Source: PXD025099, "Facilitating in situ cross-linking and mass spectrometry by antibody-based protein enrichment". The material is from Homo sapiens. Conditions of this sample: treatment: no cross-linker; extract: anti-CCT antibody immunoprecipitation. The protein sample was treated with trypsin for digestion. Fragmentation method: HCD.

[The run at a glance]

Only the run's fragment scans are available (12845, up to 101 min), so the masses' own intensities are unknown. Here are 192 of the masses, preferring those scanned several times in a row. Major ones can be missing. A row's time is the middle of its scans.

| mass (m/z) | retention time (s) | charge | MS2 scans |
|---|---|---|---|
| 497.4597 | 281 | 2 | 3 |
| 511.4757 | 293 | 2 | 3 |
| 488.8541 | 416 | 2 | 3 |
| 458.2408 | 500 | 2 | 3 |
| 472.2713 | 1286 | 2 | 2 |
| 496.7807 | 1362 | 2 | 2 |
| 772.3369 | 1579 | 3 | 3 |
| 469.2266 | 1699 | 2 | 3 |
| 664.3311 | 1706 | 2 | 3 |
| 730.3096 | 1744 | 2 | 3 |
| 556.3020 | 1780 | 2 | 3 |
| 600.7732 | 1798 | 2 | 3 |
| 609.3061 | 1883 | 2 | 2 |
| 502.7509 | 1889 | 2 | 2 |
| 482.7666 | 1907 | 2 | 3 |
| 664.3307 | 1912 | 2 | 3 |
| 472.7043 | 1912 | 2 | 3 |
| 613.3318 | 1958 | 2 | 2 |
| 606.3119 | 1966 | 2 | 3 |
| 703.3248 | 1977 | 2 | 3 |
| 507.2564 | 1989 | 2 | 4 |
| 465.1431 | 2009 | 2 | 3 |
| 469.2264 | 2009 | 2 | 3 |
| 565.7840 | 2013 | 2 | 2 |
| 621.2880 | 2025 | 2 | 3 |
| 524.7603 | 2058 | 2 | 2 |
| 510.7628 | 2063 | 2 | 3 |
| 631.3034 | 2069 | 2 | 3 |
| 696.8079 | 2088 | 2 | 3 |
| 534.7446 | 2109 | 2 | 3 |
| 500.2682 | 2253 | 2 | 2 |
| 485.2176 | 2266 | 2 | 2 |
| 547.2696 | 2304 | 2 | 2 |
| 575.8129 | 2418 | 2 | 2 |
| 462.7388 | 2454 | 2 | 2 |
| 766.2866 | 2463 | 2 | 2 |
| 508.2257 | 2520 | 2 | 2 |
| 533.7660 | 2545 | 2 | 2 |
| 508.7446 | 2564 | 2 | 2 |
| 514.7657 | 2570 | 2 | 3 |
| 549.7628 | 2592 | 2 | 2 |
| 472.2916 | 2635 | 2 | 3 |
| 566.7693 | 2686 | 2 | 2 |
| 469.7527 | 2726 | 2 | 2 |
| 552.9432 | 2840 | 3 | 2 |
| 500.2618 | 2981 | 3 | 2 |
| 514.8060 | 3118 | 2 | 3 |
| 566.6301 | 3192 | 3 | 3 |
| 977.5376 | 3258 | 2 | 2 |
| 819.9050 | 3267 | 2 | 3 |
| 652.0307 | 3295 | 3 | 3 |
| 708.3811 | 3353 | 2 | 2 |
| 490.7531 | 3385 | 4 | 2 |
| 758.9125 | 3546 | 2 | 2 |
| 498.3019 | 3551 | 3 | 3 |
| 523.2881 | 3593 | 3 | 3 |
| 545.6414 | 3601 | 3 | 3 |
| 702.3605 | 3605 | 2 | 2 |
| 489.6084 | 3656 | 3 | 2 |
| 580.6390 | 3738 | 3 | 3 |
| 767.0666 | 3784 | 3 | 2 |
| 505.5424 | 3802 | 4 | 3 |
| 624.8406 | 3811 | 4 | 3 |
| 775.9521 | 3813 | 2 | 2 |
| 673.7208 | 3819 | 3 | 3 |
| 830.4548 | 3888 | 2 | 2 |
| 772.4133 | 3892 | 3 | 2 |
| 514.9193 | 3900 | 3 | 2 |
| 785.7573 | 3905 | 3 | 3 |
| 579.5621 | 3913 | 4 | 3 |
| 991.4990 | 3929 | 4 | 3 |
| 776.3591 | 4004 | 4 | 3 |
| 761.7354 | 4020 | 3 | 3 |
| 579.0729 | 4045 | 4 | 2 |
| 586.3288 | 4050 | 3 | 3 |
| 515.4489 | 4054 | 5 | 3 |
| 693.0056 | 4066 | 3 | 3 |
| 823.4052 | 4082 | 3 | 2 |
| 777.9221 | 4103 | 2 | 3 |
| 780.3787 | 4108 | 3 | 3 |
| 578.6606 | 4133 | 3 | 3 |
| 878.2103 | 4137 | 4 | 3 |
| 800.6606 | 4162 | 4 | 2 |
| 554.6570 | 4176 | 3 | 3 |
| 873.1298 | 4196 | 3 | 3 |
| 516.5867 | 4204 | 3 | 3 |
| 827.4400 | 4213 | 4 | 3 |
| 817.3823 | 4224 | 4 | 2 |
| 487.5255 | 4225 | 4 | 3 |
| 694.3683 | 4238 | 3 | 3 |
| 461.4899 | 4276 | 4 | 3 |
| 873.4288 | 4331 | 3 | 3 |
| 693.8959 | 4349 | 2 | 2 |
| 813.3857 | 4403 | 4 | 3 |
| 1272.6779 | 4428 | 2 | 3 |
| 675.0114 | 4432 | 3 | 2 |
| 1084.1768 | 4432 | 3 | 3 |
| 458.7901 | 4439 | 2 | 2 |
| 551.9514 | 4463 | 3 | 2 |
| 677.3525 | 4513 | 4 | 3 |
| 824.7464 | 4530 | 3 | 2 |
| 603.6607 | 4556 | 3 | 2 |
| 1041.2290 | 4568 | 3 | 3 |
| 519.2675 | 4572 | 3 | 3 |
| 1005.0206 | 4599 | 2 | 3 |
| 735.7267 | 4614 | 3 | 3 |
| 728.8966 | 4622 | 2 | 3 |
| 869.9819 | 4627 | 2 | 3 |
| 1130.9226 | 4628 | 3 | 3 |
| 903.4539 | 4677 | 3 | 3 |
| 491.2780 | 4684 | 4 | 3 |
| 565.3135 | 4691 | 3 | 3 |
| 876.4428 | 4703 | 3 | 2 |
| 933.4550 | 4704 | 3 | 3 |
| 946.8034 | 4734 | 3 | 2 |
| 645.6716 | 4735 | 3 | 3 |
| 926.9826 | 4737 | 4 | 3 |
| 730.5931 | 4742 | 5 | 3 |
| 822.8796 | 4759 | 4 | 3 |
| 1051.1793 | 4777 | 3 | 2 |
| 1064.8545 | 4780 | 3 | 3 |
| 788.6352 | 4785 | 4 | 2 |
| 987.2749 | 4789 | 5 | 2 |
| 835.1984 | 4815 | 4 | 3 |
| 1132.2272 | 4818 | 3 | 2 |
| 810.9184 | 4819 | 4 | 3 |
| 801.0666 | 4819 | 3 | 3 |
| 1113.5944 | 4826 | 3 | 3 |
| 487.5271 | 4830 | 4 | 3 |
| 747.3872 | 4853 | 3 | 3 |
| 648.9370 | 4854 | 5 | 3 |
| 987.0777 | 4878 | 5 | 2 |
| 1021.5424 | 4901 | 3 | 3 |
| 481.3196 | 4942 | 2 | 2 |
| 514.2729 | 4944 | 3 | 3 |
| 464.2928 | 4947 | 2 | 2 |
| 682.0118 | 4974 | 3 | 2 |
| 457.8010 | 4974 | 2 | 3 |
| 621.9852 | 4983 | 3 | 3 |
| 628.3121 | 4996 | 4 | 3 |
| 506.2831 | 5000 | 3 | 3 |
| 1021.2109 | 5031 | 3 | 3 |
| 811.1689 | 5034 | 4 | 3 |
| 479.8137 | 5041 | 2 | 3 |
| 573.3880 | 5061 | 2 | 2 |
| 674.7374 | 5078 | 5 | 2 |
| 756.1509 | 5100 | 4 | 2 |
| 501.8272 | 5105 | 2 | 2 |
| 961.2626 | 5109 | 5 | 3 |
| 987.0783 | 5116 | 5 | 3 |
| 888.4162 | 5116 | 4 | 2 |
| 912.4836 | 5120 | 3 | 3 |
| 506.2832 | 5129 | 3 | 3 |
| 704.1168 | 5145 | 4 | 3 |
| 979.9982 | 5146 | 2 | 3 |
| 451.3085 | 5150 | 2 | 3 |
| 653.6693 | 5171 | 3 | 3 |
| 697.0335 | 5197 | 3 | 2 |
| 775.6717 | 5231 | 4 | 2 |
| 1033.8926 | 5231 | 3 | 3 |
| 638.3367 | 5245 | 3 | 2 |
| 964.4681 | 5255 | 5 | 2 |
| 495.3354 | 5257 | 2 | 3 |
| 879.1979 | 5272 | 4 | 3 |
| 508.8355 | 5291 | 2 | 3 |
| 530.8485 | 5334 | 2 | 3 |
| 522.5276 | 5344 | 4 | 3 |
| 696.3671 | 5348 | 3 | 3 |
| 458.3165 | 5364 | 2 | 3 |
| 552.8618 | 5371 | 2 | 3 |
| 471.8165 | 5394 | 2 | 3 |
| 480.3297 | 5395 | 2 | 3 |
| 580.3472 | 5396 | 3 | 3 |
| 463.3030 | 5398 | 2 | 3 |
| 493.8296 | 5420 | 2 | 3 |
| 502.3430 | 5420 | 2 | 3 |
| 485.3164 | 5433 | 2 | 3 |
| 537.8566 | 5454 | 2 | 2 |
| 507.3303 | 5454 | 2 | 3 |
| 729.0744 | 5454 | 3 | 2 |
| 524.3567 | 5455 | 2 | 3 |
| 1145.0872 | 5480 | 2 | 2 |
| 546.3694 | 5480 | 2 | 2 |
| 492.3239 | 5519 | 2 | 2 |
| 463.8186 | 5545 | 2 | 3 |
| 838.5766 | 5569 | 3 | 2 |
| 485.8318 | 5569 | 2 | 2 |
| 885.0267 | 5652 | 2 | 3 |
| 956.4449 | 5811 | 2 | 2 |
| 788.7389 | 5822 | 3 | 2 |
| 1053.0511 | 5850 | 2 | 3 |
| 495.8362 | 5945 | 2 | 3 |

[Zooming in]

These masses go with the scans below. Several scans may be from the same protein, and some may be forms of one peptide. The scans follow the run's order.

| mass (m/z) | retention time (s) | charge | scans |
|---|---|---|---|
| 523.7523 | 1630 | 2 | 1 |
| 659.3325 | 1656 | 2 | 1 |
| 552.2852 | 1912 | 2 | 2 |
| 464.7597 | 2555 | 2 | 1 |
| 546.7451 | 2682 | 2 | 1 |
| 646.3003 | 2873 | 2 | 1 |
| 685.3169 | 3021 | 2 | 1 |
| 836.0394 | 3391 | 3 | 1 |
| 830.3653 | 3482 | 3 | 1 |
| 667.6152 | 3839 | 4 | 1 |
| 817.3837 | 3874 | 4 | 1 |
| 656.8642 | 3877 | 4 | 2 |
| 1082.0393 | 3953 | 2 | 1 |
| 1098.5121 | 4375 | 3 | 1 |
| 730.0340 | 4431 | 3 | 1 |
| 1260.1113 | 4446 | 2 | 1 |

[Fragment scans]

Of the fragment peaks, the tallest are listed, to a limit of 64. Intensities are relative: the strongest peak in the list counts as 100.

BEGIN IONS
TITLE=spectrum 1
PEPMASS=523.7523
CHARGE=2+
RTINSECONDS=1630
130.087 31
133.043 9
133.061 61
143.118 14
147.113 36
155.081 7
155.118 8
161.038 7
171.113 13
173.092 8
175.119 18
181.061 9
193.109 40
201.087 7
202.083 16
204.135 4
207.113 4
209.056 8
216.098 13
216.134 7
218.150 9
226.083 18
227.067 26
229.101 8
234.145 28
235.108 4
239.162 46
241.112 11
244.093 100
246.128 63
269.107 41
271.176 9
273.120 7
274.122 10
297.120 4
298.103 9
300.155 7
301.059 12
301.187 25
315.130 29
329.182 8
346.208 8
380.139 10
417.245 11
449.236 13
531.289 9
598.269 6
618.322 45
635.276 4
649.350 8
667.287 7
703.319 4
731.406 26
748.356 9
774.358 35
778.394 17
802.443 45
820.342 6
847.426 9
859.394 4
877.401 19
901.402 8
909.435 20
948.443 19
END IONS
Assigned peaks: {"147.113": "y1 +K", "234.145": "y2 +S", "449.236": "y4 +SQ", "649.350": "y6 +SL", "778.394": "y7 +E", "909.435": "y8 +M", "269.107": "b2 +HM", "598.269": "b5 +ESL", "130.087": "y1-NH3", "216.134": "y2-H2O", "380.139": "b3-H2O", "667.287": "b6-H2O", "241.112": "a2", "329.182": "internal-LSQ"}
Call: HMESLSQSK (confidence 99%)
Likely also present: DQALSNAQAK/2 at m/z 523.27, with y2 218.150, b2 244.093, b3 315.130, y3 346.208, y4 417.245, y5 531.289, y6 618.322, y7 731.406, y8 802.443

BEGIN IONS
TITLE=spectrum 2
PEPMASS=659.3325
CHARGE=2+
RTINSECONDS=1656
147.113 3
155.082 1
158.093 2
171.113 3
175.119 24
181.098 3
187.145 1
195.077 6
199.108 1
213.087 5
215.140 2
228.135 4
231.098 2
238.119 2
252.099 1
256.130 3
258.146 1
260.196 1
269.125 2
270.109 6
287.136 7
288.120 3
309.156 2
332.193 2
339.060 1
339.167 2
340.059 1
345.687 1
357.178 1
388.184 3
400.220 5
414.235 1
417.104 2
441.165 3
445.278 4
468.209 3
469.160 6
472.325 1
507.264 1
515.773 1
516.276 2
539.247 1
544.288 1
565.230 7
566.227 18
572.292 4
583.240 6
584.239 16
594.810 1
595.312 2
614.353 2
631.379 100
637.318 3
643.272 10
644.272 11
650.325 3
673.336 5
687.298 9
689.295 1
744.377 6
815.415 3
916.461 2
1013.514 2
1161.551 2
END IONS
Assigned peaks: {"147.113": "y1 +K", "260.196": "y2 +L", "228.135": "b2 +LN", "357.178": "b3 +E", "687.298": "b6 +QDS", "815.415": "y7-H2O", "339.167": "b3-H2O", "468.209": "b4-NH3", "583.240": "b5-NH3", "650.325": "prec-H2O(2+)"}
Call: LNEQDSEEILK (confidence 98%)

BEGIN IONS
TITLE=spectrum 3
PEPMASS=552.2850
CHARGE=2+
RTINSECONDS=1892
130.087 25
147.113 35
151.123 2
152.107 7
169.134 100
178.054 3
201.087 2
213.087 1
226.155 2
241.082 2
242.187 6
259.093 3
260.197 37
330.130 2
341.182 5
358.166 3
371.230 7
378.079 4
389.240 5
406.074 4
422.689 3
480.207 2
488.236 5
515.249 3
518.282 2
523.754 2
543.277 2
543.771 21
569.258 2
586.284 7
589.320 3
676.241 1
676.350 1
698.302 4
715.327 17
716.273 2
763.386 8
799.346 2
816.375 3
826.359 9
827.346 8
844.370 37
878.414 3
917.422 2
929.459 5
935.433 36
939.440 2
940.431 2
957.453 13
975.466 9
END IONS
Assigned peaks: {"147.113": "y1 +K", "260.197": "y2 +I", "389.240": "y3 +E", "715.327": "b6", "358.166": "b6(2+)", "844.370": "b7 +E", "422.689": "b7(2+)", "957.453": "b8 +I", "130.087": "y1-NH3", "242.187": "y2-H2O", "371.230": "y3-H2O", "241.082": "b2-NH3", "698.302": "b6-NH3", "826.359": "b7-H2O", "827.346": "b7-NH3", "939.440": "b8-H2O", "940.431": "b8-NH3", "816.375": "a7", "929.459": "a8", "543.277": "prec-H2O(2+)", "543.771": "prec-NH3(2+)", "201.087": "internal-AE", "259.093": "internal-EE", "515.249": "internal-QEEK"}
Call: EQEEKAEIK (confidence 75%) or EQEKEAEIK (confidence 5%) or other (confidence 20%)
Two adjacent residues could be the other way round.

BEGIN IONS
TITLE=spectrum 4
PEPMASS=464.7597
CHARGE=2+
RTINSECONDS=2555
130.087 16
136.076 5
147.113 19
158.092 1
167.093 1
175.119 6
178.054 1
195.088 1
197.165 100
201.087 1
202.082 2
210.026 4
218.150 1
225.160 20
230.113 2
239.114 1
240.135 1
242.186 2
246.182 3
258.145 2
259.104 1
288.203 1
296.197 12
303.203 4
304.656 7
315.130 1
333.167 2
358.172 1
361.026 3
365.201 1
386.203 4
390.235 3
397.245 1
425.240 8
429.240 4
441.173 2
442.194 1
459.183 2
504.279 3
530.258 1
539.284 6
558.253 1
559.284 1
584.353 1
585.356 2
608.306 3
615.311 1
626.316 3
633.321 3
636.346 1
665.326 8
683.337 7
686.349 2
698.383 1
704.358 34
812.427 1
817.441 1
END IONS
Assigned peaks: {"147.113": "y1 +K", "246.182": "y2 +V", "303.203": "y3 +G", "390.235": "y4 +S", "258.145": "b2 +EK", "539.284": "b5 +PPS", "626.316": "b6 +S", "683.337": "b7 +G", "130.087": "y1-NH3", "240.135": "b2-H2O", "608.306": "b6-H2O", "304.656": "b6-H2O(2+)", "665.326": "b7-H2O", "333.167": "b7-H2O(2+)"}
Call: EKPPSSGVK (confidence 99%)

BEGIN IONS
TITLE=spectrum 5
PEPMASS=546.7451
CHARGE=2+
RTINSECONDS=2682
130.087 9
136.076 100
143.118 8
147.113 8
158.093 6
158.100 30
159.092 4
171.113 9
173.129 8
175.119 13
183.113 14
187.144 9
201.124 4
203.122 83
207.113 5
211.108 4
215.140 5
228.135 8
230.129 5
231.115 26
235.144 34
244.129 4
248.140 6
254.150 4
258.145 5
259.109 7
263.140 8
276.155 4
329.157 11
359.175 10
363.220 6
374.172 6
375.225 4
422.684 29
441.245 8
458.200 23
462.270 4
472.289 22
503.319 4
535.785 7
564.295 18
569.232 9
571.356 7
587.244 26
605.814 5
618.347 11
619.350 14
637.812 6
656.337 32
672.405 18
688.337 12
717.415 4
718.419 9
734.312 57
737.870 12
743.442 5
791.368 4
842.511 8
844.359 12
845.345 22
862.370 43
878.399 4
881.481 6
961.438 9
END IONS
Assigned peaks: {"175.119": "y1 +R", "329.157": "y3 +N[Ammonia-loss]G", "458.200": "y4 +E", "587.244": "y5 +E", "734.312": "y6 +F", "862.370": "y7 +Q", "961.438": "y8 +V", "231.115": "b2 +MV", "359.175": "b3 +Q", "158.093": "y1-NH3", "569.232": "y5-H2O", "844.359": "y7-H2O", "845.345": "y7-NH3", "422.684": "y7-H2O(2+)", "203.122": "a2", "228.135": "internal-VQ"}
Call: MVQFEEN[Ammonia-loss]GR (confidence 70%) or other (confidence 30%)

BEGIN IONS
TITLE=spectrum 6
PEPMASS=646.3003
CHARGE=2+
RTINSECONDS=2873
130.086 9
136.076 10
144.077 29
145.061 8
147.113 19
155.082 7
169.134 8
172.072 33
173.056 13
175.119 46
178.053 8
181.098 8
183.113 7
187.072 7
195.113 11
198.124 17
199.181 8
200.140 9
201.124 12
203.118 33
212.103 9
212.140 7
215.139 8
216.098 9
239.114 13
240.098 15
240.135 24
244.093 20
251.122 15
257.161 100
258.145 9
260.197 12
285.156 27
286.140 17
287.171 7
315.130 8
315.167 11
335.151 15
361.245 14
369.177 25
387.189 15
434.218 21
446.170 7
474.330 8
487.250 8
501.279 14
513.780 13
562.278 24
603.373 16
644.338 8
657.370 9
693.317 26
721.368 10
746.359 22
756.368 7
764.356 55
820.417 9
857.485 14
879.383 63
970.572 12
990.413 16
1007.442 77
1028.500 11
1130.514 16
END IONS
Assigned peaks: {"175.119": "y1 +R", "335.151": "y2 +C[Carbamidomethyl]", "434.218": "y3 +V", "562.278": "y4 +Q", "693.317": "y5 +M", "764.356": "y6 +A", "879.383": "y7 +D", "1007.442": "y8 +Q", "172.072": "b1 +[Carbamidomethyl]-N", "285.156": "b2 +L", "990.413": "y8-NH3", "144.077": "a1", "257.161": "a2", "187.072": "internal-DA", "216.098": "internal-QD-CO", "244.093": "internal-QD", "315.130": "internal-QDA", "446.170": "internal-QDAM"}
Call: [Carbamidomethyl]-NLQDAMQVC[Carbamidomethyl]R (confidence 90%)

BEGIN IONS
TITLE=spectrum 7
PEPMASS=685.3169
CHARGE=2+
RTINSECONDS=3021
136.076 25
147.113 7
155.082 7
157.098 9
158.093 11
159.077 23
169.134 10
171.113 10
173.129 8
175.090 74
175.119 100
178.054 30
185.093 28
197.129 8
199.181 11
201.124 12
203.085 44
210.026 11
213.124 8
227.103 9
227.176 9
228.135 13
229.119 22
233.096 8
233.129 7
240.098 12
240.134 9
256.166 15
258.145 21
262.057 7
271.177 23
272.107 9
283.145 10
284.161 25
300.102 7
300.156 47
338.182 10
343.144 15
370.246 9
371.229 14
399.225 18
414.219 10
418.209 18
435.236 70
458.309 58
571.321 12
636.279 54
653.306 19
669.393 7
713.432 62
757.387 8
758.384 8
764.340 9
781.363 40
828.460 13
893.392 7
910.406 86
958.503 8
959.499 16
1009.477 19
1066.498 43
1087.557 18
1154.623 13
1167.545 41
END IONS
Assigned peaks: {"175.119": "y1 +R", "338.182": "y2 +Y", "435.236": "y3 +P", "653.306": "y4 +W[Dioxidation]", "781.363": "y5 +Q", "910.406": "y6 +E", "1009.477": "y7 +V", "1066.498": "y8 +G", "1167.545": "y9 +T", "203.085": "b2 +AM", "158.093": "y1-NH3", "418.209": "y3-NH3", "636.279": "y4-NH3", "764.340": "y5-NH3", "343.144": "b4-H2O", "175.090": "a2", "157.098": "internal-GV", "159.077": "internal-TG", "201.124": "internal-VE-CO", "229.119": "internal-VE", "233.096": "internal-MT", "240.134": "internal-TGV-H2O", "258.145": "internal-TGV", "136.076": "imm. Y"}
Call: AMTGVEQW[Dioxidation]PYR (confidence 90%)

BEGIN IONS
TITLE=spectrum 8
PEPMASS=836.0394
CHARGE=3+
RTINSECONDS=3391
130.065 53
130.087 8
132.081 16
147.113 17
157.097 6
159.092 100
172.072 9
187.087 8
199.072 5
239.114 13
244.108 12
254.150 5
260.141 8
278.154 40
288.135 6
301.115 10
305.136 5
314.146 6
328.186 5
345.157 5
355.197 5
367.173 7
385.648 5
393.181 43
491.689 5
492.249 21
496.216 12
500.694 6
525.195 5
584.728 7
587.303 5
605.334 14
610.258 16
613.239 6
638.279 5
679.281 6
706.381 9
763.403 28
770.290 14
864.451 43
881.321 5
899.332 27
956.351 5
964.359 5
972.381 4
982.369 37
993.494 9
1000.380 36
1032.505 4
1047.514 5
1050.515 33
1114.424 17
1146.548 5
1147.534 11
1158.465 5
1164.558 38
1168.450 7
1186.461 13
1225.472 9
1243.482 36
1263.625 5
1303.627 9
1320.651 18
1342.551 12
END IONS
Assigned peaks: {"147.113": "y1 +K", "278.154": "y2 +M", "393.181": "y3 +D", "492.249": "y4 +V", "605.334": "y5 +L", "706.381": "y6 +T", "763.403": "y7 +G", "864.451": "y8 +T", "993.494": "y9 +E", "1050.515": "y10 +G", "1164.558": "y11 +N", "1263.625": "y12 +V", "1320.651": "y13 +G", "239.114": "b2 +HT", "367.173": "b3 +Q", "496.216": "b4 +E", "610.258": "b5 +N", "770.290": "b6 +C[Carbamidomethyl]", "385.648": "b6(2+)", "899.332": "b7 +E", "1000.380": "b8 +T", "500.694": "b8(2+)", "1186.461": "b9 +W", "1243.482": "b10 +G", "1342.551": "b11 +V", "130.087": "y1-NH3", "260.141": "y2-H2O", "1032.505": "y10-H2O", "1146.548": "y11-H2O", "1147.534": "y11-NH3", "1303.627": "y13-NH3", "881.321": "b7-H2O", "982.369": "b8-H2O", "491.689": "b8-H2O(2+)", "1168.450": "b9-H2O", "584.728": "b9-H2O(2+)", "1225.472": "b10-H2O", "613.239": "b10-H2O(2+)", "972.381": "a8", "1158.465": "a9", "157.097": "internal-GV", "172.072": "internal-NG", "244.108": "internal-WG", "288.135": "internal-TW", "301.115": "internal-NGE", "328.186": "internal-LVD", "345.157": "internal-TWG", "159.092": "imm. W"}
Call: HTQENC[Carbamidomethyl]ETWGVNGETGTLVDMK (confidence 99%)

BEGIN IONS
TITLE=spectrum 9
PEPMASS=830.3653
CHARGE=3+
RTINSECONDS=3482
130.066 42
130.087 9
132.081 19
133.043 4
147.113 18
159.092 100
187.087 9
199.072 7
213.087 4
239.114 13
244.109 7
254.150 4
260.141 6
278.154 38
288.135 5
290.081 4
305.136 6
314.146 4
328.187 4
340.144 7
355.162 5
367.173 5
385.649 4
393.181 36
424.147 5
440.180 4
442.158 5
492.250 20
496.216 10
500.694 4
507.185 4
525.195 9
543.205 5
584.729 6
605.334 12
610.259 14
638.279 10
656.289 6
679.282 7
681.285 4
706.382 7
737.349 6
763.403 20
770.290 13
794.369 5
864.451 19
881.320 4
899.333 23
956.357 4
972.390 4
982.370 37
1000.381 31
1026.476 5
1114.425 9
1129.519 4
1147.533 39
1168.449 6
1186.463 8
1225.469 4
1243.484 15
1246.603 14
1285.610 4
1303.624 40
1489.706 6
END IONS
Against scan 8, this peptide measures about 17.02 Da lighter. The peaks in common include that scan's y1, y2, y3, y4, y5, y6, y7 and y8. Shifted by that mass: scan 8's y11 to 1147.533, y12 to 1246.603, y13 to 1303.624.
Assigned peaks: {"147.113": "y1 +K", "278.154": "y2 +M", "393.181": "y3 +D", "492.250": "y4 +V", "605.334": "y5 +L", "706.382": "y6 +T", "763.403": "y7 +G", "864.451": "y8 +T", "1147.533": "y11 +N[Ammonia-loss]GE", "1246.603": "y12 +V", "1303.624": "y13 +G", "1489.706": "y14 +W", "239.114": "b2 +HT", "367.173": "b3 +Q", "496.216": "b4 +E", "610.259": "b5 +N", "770.290": "b6 +C[Carbamidomethyl]", "385.649": "b6(2+)", "899.333": "b7 +E", "1000.381": "b8 +T", "500.694": "b8(2+)", "1186.463": "b9 +W", "1243.484": "b10 +G", "130.087": "y1-NH3", "260.141": "y2-H2O", "1129.519": "y11-H2O", "1285.610": "y13-H2O", "881.320": "b7-H2O", "982.370": "b8-H2O", "1168.449": "b9-H2O", "584.729": "b9-H2O(2+)", "1225.469": "b10-H2O", "972.390": "a8", "244.109": "internal-WG", "288.135": "internal-TW", "290.081": "internal-C[Carbamidomethyl]E", "328.187": "internal-LVD", "133.043": "imm. C(cam)", "159.092": "imm. W"}
Call: HTQENC[Carbamidomethyl]ETWGVN[Ammonia-loss]GETGTLVDMK (confidence 70%) or other (confidence 30%)

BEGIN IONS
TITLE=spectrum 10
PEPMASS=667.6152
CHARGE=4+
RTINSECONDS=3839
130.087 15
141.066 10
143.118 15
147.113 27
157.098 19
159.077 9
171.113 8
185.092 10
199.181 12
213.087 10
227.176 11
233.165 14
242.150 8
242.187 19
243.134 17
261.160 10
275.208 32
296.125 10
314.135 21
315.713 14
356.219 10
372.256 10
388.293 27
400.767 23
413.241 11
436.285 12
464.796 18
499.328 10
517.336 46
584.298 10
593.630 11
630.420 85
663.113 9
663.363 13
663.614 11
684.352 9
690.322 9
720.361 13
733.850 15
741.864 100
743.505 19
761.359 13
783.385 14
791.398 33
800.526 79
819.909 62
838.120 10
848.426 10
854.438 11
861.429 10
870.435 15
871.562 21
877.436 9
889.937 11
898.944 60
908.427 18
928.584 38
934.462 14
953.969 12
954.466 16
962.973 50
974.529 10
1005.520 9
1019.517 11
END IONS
Assigned peaks: {"147.113": "y1 +K", "275.208": "y2 +K", "388.293": "y3 +I", "517.336": "y4 +E", "630.420": "y5 +L", "315.713": "y5(2+)", "743.505": "y6 +L", "372.256": "y6(2+)", "800.526": "y7 +G", "400.767": "y7(2+)", "871.562": "y8 +A", "436.285": "y8(2+)", "928.584": "y9 +G", "464.796": "y9(2+)", "157.098": "b1 +[Carbamyl]-I", "854.438": "b7", "684.352": "b11(2+)", "741.864": "b12(2+) +D", "791.398": "b13(2+) +V", "819.909": "b14(2+) +G", "870.435": "b15(2+) +T", "898.944": "b16(2+) +G", "934.462": "b17(2+) +A", "962.973": "b18(2+) +G", "1019.517": "b19(2+) +L", "130.087": "y1-NH3", "499.328": "y4-H2O", "861.429": "b15-H2O(2+)", "889.937": "b16-H2O(2+)", "953.969": "b18-H2O(2+)", "954.466": "b18-NH3(2+)", "663.113": "prec-H2O(4+)", "663.363": "prec-NH3(4+)", "141.066": "internal-GT-H2O", "143.118": "internal-GL-CO", "159.077": "internal-GT", "171.113": "internal-GL", "199.181": "internal-LL-CO", "227.176": "internal-LL", "242.150": "internal-AGL", "242.187": "internal-IK", "243.134": "internal-EL", "356.219": "internal-LLE", "413.241": "internal-GLLE", "663.614": "prec-NH3(4+) 13C"}
Call: [Carbamyl]-IVSRPEELREDDVGTGAGLLEIKK (confidence 90%)

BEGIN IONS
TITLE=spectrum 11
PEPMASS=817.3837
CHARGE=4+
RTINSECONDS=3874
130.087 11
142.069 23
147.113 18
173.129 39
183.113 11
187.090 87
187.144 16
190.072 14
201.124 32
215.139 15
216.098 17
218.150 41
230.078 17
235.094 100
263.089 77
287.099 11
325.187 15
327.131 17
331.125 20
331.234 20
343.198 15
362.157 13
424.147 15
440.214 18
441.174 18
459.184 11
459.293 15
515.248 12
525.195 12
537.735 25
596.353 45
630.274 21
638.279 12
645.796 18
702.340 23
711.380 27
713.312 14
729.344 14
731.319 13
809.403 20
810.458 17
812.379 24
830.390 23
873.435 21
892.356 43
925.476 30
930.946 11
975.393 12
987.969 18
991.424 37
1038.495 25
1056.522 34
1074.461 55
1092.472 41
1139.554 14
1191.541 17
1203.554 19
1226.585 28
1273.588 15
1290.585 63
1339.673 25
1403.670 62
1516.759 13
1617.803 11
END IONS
Assigned peaks: {"147.113": "y1 +K", "218.150": "y2 +A", "331.234": "y3 +I", "459.293": "y4 +Q", "596.353": "y5 +H", "711.380": "y6 +D", "925.476": "y8 +DV", "1056.522": "y9 +M", "1203.554": "y10 +M[Oxidation]", "1290.585": "y11 +S", "645.796": "y11(2+)", "1403.670": "y12 +L", "702.340": "y12(2+)", "1516.759": "y13 +I", "1617.803": "y14 +T", "809.403": "y14(2+)", "873.435": "y16(2+) +GA", "930.946": "y17(2+) +D", "987.969": "y18(2+) +N", "1038.495": "y19(2+) +T", "263.089": "b2 +MM", "362.157": "b3 +V", "892.356": "b8", "991.424": "b9 +V", "1092.472": "b10 +T", "1191.541": "b11 +V", "130.087": "y1-NH3", "201.124": "y2-NH3", "1139.554": "y10-CH4SO", "1226.585": "y11-CH4SO", "1339.673": "y12-CH4SO", "1074.461": "b10-H2O", "537.735": "b10-H2O(2+)", "638.279": "b12-NH3(2+)", "235.094": "a2", "187.144": "internal-TI-CO", "215.139": "internal-TI", "216.098": "internal-TN", "230.078": "internal-ND", "287.099": "internal-NDG", "331.125": "internal-TND", "343.198": "internal-VDK"}
Call: MMVDKDGDVTVTNDGATILSM[Oxidation]MDVDHQIAK (confidence 85%) or MMVDKDGDVTVTNDGATILSMM[Oxidation]DVDHQIAK (confidence 15%)
The site of the modification is ambiguous.

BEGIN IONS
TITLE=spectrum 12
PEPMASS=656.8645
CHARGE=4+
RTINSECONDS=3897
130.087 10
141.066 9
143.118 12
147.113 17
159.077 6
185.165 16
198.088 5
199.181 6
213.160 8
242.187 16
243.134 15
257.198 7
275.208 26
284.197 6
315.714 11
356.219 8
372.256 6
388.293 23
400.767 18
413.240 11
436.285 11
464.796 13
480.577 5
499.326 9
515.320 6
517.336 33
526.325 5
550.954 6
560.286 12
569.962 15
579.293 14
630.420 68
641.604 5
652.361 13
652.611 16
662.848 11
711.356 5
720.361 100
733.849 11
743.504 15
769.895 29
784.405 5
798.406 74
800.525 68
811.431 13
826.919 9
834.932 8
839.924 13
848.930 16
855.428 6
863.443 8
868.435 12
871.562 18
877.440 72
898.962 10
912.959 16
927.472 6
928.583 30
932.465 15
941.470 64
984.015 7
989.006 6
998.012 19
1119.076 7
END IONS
Relative to scan 10, this peptide measures about 43.00 Da lighter. Shared peaks include scan 10's y6, y6(2+), y7, y7(2+), y8, y8(2+), y9 and y9(2+). Moved by the same mass, divided by the ion's charge: scan 10's b7 to 811.431, b11(2+) to 662.848, b12(2+) to 720.361, b13(2+) to 769.895, b14(2+) to 798.406.
Assigned peaks: {"147.113": "y1 +K", "275.208": "y2 +K", "388.293": "y3 +I", "517.336": "y4 +E", "630.420": "y5 +L", "315.714": "y5(2+)", "743.504": "y6 +L", "372.256": "y6(2+)", "800.525": "y7 +G", "400.767": "y7(2+)", "871.562": "y8 +A", "436.285": "y8(2+)", "928.583": "y9 +G", "464.796": "y9(2+)", "515.320": "y10(2+) +T", "213.160": "b2 +IV", "811.431": "b7", "662.848": "b11(2+)", "720.361": "b12(2+) +D", "480.577": "b12(3+)", "769.895": "b13(2+) +V", "798.406": "b14(2+) +G", "848.930": "b15(2+) +T", "877.440": "b16(2+) +G", "912.959": "b17(2+) +A", "941.470": "b18(2+) +G", "998.012": "b19(2+) +L", "1119.076": "b21(2+) +LE", "130.087": "y1-NH3", "257.198": "y2-H2O", "499.326": "y4-H2O", "711.356": "b12-H2O(2+)", "839.924": "b15-H2O(2+)", "868.435": "b16-H2O(2+)", "932.465": "b18-H2O(2+)", "989.006": "b19-H2O(2+)", "185.165": "a2", "652.361": "prec-H2O(4+)", "652.611": "prec-NH3(4+)", "141.066": "internal-GT-H2O", "159.077": "internal-GT", "242.187": "internal-IK", "243.134": "internal-EL", "284.197": "internal-GLL", "356.219": "internal-LLE", "413.240": "internal-GLLE"}
Call: IVSRPEELREDDVGTGAGLLEIKK (confidence 99%)

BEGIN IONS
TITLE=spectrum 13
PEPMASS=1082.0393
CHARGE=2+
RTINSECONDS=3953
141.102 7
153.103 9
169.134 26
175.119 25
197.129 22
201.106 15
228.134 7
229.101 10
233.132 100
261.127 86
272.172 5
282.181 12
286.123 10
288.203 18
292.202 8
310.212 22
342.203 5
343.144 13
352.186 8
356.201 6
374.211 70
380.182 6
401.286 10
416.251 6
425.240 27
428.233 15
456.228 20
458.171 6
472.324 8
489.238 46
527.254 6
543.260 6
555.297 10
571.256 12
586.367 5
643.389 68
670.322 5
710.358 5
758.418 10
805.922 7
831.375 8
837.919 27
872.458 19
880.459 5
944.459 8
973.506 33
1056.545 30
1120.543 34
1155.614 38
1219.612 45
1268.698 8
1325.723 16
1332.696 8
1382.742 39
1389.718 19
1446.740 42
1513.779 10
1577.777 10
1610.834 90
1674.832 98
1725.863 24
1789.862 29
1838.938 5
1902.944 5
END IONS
Assigned peaks: {"175.119": "y1 +R", "288.203": "y2 +L", "401.286": "y3 +I", "472.324": "y4 +A", "586.367": "y5 +N", "643.389": "y6 +G", "758.418": "y7 +D", "872.458": "y8 +N", "973.506": "y9 +T", "1120.543": "y10 +M[Oxidation]", "1219.612": "y11 +V", "1332.696": "y12 +I", "1389.718": "y13 +G", "1446.740": "y14 +G", "1577.777": "y15 +M", "1674.832": "y16 +P", "837.919": "y16(2+)", "1789.862": "y17 +D", "1902.944": "y18 +L", "261.127": "b2 +M[Oxidation]L", "374.211": "b3 +L", "489.238": "b4 +D", "831.375": "b8", "944.459": "b9 +I", "1056.545": "y10-CH4SO", "1155.614": "y11-CH4SO", "1268.698": "y12-CH4SO", "1325.723": "y13-CH4SO", "1382.742": "y14-CH4SO", "1513.779": "y15-CH4SO", "1610.834": "y16-CH4SO", "805.922": "y16-CH4SO(2+)", "1725.863": "y17-CH4SO", "1838.938": "y18-CH4SO", "197.129": "b2-CH4SO", "310.212": "b3-CH4SO", "356.201": "b3-H2O", "425.240": "b4-CH4SO", "710.358": "b7-CH4SO", "880.459": "b9-CH4SO", "233.132": "a2", "201.106": "internal-PM-CO", "228.134": "internal-GGI", "229.101": "internal-PM", "286.123": "internal-PMG", "342.203": "internal-LLD", "343.144": "internal-PMGG", "456.228": "internal-PMGGI", "555.297": "internal-PMGGIV"}
Call: M[Oxidation]LLDPMGGIVM[Oxidation]TNDGNAILR (confidence 99%)

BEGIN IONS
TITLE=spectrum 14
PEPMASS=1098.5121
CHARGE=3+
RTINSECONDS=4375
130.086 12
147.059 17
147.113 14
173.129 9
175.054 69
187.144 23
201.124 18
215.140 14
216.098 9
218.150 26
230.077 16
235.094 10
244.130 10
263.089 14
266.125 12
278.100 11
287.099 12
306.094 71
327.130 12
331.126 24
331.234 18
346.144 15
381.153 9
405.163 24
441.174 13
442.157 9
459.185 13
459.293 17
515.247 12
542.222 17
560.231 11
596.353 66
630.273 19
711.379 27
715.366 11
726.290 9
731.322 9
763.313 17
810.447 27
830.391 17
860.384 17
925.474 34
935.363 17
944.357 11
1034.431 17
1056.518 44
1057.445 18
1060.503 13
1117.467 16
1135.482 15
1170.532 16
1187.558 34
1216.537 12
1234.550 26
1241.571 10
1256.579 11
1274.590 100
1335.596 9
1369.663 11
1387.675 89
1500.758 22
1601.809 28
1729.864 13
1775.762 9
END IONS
Compared with scan 11, the neutral mass is about 27.01 Da heavier. Recurring here: that scan's y1, y2, y3, y4, y5, y6, y8 and y9.
Assigned peaks: {"147.113": "y1 +K", "218.150": "y2 +A", "331.234": "y3 +I", "459.293": "y4 +Q", "596.353": "y5 +H", "711.379": "y6 +D", "810.447": "y7 +V", "925.474": "y8 +D", "1056.518": "y9 +M", "1187.558": "y10 +M", "1274.590": "y11 +S", "1387.675": "y12 +L", "1500.758": "y13 +I", "1601.809": "y14 +T", "1729.864": "y16 +GA", "175.054": "b1 +[Carbamyl]-M", "306.094": "b2 +M", "405.163": "b3 +V", "763.313": "b6 +DKD", "935.363": "b8 +GD", "1034.431": "b9 +V", "1135.482": "b10 +T", "1234.550": "b11 +V", "1335.596": "b12 +T", "130.086": "y1-NH3", "201.124": "y2-NH3", "1170.532": "y10-NH3", "1256.579": "y11-H2O", "1369.663": "y12-H2O", "630.273": "b5-H2O", "1117.467": "b10-H2O", "1216.537": "b11-H2O", "1775.762": "b17-H2O", "147.059": "a1", "278.100": "a2", "187.144": "internal-TI-CO", "215.140": "internal-TI", "216.098": "internal-TN", "230.077": "internal-ND", "235.094": "internal-MM-CO", "244.130": "internal-DK", "263.089": "internal-MM", "266.125": "internal-HQ", "287.099": "internal-NDG", "331.126": "internal-TND", "346.144": "internal-MVD", "381.153": "internal-DHQ"}
Call: [Carbamyl]-MMVDKDGDVTVTNDGATILSMMDVDHQIAK (confidence 90%)

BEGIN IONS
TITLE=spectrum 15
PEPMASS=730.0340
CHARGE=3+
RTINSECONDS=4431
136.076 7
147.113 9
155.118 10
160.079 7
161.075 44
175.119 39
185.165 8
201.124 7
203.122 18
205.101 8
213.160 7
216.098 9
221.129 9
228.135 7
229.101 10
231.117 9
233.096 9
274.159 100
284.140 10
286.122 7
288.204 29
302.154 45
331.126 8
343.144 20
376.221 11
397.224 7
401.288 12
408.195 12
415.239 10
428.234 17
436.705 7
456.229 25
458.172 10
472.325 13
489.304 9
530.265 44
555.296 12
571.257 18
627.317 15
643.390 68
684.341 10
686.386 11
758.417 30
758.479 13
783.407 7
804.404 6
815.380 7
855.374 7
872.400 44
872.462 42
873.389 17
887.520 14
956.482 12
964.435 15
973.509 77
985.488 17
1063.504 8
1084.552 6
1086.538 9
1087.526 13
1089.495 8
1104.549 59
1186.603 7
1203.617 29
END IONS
Assigned peaks: {"175.119": "y1 +R", "288.204": "y2 +L", "401.288": "y3 +I", "472.325": "y4 +A", "643.390": "y6 +GN", "758.417": "y7 +D", "872.462": "y8 +N", "973.509": "y9 +T", "1104.549": "y10 +M", "1203.617": "y11 +V", "302.154": "b2 +[Carbamidomethyl]-ML", "415.239": "b3 +L", "530.265": "b4 +D", "627.317": "b5 +P", "815.380": "b7 +MG", "872.400": "b8 +G", "985.488": "b9 +I", "1084.552": "b10 +V", "956.482": "y9-NH3", "1086.538": "y10-H2O", "1087.526": "y10-NH3", "284.140": "b2-H2O", "397.224": "b3-H2O", "161.075": "a1", "274.159": "a2", "185.165": "internal-IV-CO", "203.122": "internal-VM-CO", "205.101": "internal-MT-CO", "213.160": "internal-IV", "216.098": "internal-TN", "228.135": "internal-GGI", "229.101": "internal-PM", "231.117": "internal-VM", "233.096": "internal-MT", "286.122": "internal-PMG", "331.126": "internal-TND", "343.144": "internal-PMGG", "456.229": "internal-PMGGI", "555.296": "internal-PMGGIV"}
Call: [Carbamidomethyl]-MLLDPMGGIVMTNDGNAILR (confidence 35%) or other (confidence 65%)

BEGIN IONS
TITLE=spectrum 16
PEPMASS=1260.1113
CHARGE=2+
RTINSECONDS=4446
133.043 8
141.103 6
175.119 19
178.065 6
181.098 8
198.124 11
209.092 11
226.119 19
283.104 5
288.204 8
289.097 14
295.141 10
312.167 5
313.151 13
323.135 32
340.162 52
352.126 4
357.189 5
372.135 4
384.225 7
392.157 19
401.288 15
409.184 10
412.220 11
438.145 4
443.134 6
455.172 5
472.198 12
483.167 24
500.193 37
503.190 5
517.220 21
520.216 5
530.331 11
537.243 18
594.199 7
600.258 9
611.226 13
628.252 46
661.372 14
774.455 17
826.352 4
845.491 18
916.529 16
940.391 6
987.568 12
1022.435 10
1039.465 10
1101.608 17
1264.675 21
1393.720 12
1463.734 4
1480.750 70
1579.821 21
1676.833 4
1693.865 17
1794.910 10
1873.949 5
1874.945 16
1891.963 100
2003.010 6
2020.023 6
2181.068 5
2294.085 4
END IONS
Assigned peaks: no ion series assigned
Call: no confident match

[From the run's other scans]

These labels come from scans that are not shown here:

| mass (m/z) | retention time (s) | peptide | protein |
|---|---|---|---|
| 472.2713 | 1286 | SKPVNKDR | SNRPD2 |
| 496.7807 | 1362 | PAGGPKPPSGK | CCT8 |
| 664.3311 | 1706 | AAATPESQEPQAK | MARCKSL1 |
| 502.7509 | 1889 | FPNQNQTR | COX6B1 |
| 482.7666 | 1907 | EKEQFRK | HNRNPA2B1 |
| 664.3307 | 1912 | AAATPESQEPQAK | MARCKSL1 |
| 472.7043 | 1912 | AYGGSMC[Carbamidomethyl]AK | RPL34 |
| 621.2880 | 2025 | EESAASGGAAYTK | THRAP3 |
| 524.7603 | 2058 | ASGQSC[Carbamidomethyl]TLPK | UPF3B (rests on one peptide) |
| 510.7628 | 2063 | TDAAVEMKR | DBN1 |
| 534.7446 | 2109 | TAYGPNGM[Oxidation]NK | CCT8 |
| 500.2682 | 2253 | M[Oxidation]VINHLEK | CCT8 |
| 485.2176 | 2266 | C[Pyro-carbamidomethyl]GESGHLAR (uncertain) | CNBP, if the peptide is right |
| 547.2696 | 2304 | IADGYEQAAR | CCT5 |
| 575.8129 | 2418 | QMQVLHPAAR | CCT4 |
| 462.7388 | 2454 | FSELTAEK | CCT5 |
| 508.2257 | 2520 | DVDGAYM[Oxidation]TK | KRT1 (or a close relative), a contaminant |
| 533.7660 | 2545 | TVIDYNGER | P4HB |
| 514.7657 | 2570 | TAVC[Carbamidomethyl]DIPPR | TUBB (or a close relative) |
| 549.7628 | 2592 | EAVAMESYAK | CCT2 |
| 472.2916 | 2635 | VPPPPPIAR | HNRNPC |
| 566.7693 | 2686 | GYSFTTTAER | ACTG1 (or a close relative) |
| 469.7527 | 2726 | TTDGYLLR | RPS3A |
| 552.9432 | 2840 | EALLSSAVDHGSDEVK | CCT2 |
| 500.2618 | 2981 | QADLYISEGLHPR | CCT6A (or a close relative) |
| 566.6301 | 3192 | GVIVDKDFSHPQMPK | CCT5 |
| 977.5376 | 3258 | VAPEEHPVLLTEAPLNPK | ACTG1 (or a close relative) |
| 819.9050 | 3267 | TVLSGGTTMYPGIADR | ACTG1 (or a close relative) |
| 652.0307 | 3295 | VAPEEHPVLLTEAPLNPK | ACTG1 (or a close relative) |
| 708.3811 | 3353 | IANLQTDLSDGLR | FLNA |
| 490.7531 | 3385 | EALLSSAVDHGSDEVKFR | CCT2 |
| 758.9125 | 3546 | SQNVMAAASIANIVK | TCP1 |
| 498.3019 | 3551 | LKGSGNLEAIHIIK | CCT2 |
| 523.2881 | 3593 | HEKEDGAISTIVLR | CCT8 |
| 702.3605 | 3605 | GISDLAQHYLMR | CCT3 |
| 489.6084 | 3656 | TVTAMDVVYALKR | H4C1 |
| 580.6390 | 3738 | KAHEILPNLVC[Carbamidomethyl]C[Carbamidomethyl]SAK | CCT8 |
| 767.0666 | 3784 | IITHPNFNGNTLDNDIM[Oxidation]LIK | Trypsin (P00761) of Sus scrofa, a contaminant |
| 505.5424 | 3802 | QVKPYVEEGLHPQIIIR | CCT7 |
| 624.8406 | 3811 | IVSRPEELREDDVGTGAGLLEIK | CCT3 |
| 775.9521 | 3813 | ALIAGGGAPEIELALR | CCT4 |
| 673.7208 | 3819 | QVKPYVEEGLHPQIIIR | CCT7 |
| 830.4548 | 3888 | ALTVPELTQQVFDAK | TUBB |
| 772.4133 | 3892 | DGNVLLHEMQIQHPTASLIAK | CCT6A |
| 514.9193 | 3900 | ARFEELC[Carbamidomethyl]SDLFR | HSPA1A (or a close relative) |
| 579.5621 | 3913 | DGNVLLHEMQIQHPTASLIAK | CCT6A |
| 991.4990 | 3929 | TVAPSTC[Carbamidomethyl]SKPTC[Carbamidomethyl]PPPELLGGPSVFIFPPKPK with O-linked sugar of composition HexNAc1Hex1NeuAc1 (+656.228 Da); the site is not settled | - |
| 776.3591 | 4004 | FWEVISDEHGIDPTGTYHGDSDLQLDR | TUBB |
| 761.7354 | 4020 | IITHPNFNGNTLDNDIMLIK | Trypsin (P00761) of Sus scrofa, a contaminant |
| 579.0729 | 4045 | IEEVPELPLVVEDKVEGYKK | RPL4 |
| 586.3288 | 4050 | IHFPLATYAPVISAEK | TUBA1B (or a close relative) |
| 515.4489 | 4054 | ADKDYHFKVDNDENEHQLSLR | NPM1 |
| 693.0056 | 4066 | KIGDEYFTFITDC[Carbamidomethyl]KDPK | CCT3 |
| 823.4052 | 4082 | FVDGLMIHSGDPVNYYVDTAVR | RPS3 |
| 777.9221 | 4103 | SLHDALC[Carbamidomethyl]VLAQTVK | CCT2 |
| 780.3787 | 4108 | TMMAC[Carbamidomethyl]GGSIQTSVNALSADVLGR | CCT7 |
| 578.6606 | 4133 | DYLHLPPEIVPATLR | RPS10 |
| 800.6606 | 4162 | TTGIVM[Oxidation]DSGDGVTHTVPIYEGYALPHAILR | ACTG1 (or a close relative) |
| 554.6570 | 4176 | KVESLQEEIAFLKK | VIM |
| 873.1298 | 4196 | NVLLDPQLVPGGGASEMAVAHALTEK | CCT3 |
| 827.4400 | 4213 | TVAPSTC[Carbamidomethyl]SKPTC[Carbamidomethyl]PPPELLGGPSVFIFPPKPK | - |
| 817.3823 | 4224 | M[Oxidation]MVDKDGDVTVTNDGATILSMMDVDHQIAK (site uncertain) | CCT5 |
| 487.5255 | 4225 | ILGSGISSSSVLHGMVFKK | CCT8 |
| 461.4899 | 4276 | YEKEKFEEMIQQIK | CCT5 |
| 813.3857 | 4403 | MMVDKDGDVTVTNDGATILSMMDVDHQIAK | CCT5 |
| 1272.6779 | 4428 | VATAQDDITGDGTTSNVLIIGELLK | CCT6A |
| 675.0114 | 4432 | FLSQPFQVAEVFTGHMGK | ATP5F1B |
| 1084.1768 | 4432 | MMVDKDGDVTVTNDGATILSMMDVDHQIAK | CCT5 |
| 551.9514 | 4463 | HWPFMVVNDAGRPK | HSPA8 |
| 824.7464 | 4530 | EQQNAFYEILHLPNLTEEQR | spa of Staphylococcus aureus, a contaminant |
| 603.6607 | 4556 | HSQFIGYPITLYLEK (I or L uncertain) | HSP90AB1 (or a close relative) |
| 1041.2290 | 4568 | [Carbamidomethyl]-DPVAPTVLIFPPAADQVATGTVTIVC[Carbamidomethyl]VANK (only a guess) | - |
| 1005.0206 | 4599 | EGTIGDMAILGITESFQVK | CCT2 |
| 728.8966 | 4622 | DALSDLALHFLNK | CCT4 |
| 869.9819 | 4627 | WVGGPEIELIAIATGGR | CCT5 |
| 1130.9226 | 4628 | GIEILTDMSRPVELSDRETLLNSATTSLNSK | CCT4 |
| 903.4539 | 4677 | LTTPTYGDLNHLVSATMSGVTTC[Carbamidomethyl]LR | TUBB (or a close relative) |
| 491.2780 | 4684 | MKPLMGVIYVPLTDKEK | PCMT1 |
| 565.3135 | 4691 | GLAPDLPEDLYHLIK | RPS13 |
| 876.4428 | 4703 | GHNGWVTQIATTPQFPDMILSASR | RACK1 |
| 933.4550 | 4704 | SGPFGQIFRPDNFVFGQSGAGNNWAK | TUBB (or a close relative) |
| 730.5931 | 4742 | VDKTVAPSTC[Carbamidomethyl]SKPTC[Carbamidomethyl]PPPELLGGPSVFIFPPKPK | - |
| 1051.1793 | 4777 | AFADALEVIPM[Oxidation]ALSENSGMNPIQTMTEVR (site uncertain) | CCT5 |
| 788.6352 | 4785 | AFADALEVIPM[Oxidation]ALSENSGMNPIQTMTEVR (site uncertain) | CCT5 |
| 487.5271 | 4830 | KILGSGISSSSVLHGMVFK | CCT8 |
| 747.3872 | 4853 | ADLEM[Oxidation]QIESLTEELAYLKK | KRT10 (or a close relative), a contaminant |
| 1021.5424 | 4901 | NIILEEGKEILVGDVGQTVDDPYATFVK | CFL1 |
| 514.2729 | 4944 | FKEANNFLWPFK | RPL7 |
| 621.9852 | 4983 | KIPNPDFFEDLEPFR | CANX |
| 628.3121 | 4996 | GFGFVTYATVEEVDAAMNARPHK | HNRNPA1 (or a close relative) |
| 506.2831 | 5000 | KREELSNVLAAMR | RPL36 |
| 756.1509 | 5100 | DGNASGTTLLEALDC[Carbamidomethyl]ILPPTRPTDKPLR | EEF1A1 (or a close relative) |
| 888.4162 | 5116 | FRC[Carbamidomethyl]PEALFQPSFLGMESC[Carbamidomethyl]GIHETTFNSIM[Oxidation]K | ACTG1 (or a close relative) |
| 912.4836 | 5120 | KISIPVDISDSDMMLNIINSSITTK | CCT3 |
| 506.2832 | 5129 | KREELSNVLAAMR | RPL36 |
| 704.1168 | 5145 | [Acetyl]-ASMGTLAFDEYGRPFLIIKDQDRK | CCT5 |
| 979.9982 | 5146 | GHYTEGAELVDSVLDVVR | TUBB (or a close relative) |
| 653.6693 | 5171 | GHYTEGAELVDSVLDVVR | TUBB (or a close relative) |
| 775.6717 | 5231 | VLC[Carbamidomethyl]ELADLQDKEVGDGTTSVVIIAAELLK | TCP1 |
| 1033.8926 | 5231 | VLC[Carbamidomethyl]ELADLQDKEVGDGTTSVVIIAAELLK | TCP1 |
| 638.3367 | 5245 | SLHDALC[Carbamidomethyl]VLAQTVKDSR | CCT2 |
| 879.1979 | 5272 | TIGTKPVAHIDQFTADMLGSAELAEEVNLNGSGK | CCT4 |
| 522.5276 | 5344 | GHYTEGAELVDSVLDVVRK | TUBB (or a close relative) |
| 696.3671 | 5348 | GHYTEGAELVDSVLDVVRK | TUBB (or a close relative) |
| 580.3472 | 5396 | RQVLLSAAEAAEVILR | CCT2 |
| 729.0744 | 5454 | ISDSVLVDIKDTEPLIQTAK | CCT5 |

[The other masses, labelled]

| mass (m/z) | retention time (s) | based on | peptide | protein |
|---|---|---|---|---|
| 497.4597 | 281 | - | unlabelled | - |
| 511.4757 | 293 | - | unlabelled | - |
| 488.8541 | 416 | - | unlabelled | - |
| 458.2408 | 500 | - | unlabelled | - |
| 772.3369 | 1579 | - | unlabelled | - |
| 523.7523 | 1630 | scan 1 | HMESLSQSK | EDC3 |
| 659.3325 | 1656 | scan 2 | LNEQDSEEILK | SETSIP |
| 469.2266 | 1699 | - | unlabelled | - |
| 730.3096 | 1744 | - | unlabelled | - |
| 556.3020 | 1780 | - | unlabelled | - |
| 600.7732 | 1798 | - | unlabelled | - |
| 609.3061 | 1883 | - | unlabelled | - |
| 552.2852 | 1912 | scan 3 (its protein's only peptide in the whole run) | EQEEKAEIK (uncertain) | CDK11A (or a close relative), if the peptide is right (rests on one peptide) |
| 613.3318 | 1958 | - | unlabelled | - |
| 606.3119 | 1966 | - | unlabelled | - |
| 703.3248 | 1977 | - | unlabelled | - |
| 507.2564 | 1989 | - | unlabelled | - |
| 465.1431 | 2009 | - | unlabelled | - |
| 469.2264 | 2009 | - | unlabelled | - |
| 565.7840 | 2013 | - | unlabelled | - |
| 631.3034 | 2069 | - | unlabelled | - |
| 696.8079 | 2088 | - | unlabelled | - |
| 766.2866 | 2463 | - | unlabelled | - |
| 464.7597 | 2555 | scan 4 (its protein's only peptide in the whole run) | EKPPSSGVK | ELOA (rests on one peptide) |
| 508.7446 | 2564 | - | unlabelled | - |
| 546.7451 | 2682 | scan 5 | MVQFEEN[Ammonia-loss]GR (uncertain) | CCT3, if the peptide is right |
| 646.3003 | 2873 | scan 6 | [Carbamidomethyl]-NLQDAMQVC[Carbamidomethyl]R | CCT3 |
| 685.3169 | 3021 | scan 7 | AMTGVEQW[Dioxidation]PYR | CCT3 |
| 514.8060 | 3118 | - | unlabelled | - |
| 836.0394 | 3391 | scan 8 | HTQENC[Carbamidomethyl]ETWGVNGETGTLVDMK | CCT3 |
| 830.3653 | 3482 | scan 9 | HTQENC[Carbamidomethyl]ETWGVN[Ammonia-loss]GETGTLVDMK (uncertain) | CCT3, if the peptide is right |
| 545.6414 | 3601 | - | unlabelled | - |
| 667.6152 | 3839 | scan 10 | [Carbamyl]-IVSRPEELREDDVGTGAGLLEIKK | CCT3 |
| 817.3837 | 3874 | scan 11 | MMVDKDGDVTVTNDGATILSM[Oxidation]MDVDHQIAK (site uncertain) | CCT5 |
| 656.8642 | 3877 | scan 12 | IVSRPEELREDDVGTGAGLLEIKK | CCT3 |
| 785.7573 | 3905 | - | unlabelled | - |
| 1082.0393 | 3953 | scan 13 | M[Oxidation]LLDPMGGIVM[Oxidation]TNDGNAILR | CCT3 |
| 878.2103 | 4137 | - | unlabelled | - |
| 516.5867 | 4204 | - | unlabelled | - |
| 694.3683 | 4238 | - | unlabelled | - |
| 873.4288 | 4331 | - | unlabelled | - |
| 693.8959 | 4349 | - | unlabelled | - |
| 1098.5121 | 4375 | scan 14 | [Carbamyl]-MMVDKDGDVTVTNDGATILSMMDVDHQIAK | CCT5 |
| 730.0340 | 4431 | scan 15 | [Carbamidomethyl]-MLLDPMGGIVMTNDGNAILR (only a guess) | CCT3, if the peptide is right |
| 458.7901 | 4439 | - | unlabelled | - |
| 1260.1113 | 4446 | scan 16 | unlabelled | - |
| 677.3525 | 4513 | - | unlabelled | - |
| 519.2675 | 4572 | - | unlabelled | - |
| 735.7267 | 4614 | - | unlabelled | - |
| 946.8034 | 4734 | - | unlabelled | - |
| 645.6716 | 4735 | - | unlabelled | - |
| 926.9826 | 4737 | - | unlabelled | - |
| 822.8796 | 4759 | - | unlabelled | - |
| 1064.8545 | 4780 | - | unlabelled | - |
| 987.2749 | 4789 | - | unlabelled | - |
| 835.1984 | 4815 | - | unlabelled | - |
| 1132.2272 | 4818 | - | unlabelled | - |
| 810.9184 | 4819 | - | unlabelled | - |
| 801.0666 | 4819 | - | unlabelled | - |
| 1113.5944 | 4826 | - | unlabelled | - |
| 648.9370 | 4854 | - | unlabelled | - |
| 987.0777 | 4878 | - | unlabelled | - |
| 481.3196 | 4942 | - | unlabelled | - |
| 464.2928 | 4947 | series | probably a PEG-type polymer or detergent, one of a series with steps of C2H4O | - |
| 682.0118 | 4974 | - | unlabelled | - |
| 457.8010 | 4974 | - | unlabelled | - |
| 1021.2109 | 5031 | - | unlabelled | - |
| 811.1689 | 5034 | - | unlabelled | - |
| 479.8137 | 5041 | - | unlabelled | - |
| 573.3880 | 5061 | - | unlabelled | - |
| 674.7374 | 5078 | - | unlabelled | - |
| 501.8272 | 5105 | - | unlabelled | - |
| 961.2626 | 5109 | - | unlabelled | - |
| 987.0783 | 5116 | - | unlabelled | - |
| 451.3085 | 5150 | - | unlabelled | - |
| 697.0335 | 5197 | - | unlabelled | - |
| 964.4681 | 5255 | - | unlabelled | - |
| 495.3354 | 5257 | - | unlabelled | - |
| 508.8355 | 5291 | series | probably a PEG-type polymer or detergent, one of a series with steps of C2H4O | - |
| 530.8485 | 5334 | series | probably a PEG-type polymer or detergent, one of a series with steps of C2H4O | - |
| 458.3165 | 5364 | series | probably a PEG-type polymer or detergent, one of a series with steps of C2H4O | - |
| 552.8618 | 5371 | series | probably a PEG-type polymer or detergent, one of a series with steps of C2H4O | - |
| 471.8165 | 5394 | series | probably a PEG-type polymer or detergent, one of a series with steps of C2H4O | - |
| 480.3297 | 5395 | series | probably a PEG-type polymer or detergent, one of a series with steps of C2H4O | - |
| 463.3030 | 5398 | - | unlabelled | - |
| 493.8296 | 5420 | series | probably a PEG-type polymer or detergent, one of a series with steps of C2H4O | - |
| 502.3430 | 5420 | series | probably a PEG-type polymer or detergent, one of a series with steps of C2H4O | - |
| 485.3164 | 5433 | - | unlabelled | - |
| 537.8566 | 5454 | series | probably a PEG-type polymer or detergent, one of a series with steps of C2H4O | - |
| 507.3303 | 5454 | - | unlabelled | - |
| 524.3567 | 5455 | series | probably a PEG-type polymer or detergent, one of a series with steps of C2H4O | - |
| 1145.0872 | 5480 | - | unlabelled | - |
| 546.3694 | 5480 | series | probably a PEG-type polymer or detergent, one of a series with steps of C2H4O | - |
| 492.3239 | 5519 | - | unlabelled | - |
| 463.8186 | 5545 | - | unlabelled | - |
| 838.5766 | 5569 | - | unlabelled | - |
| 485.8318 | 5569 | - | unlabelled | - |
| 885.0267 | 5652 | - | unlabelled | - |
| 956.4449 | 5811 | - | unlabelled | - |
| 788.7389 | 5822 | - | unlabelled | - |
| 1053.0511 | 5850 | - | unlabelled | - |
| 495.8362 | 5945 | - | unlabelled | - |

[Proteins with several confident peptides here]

- Scans 6, 7, 8, 10, 12 and 13: 5 peptides of T-complex protein 1 subunit gamma (CCT3, P49368). These scans cover residues 49-68, 331-354, 390-399, 428-438 and 470-491 of its 545 residues. Scans 5, 9 and 15 may belong here too.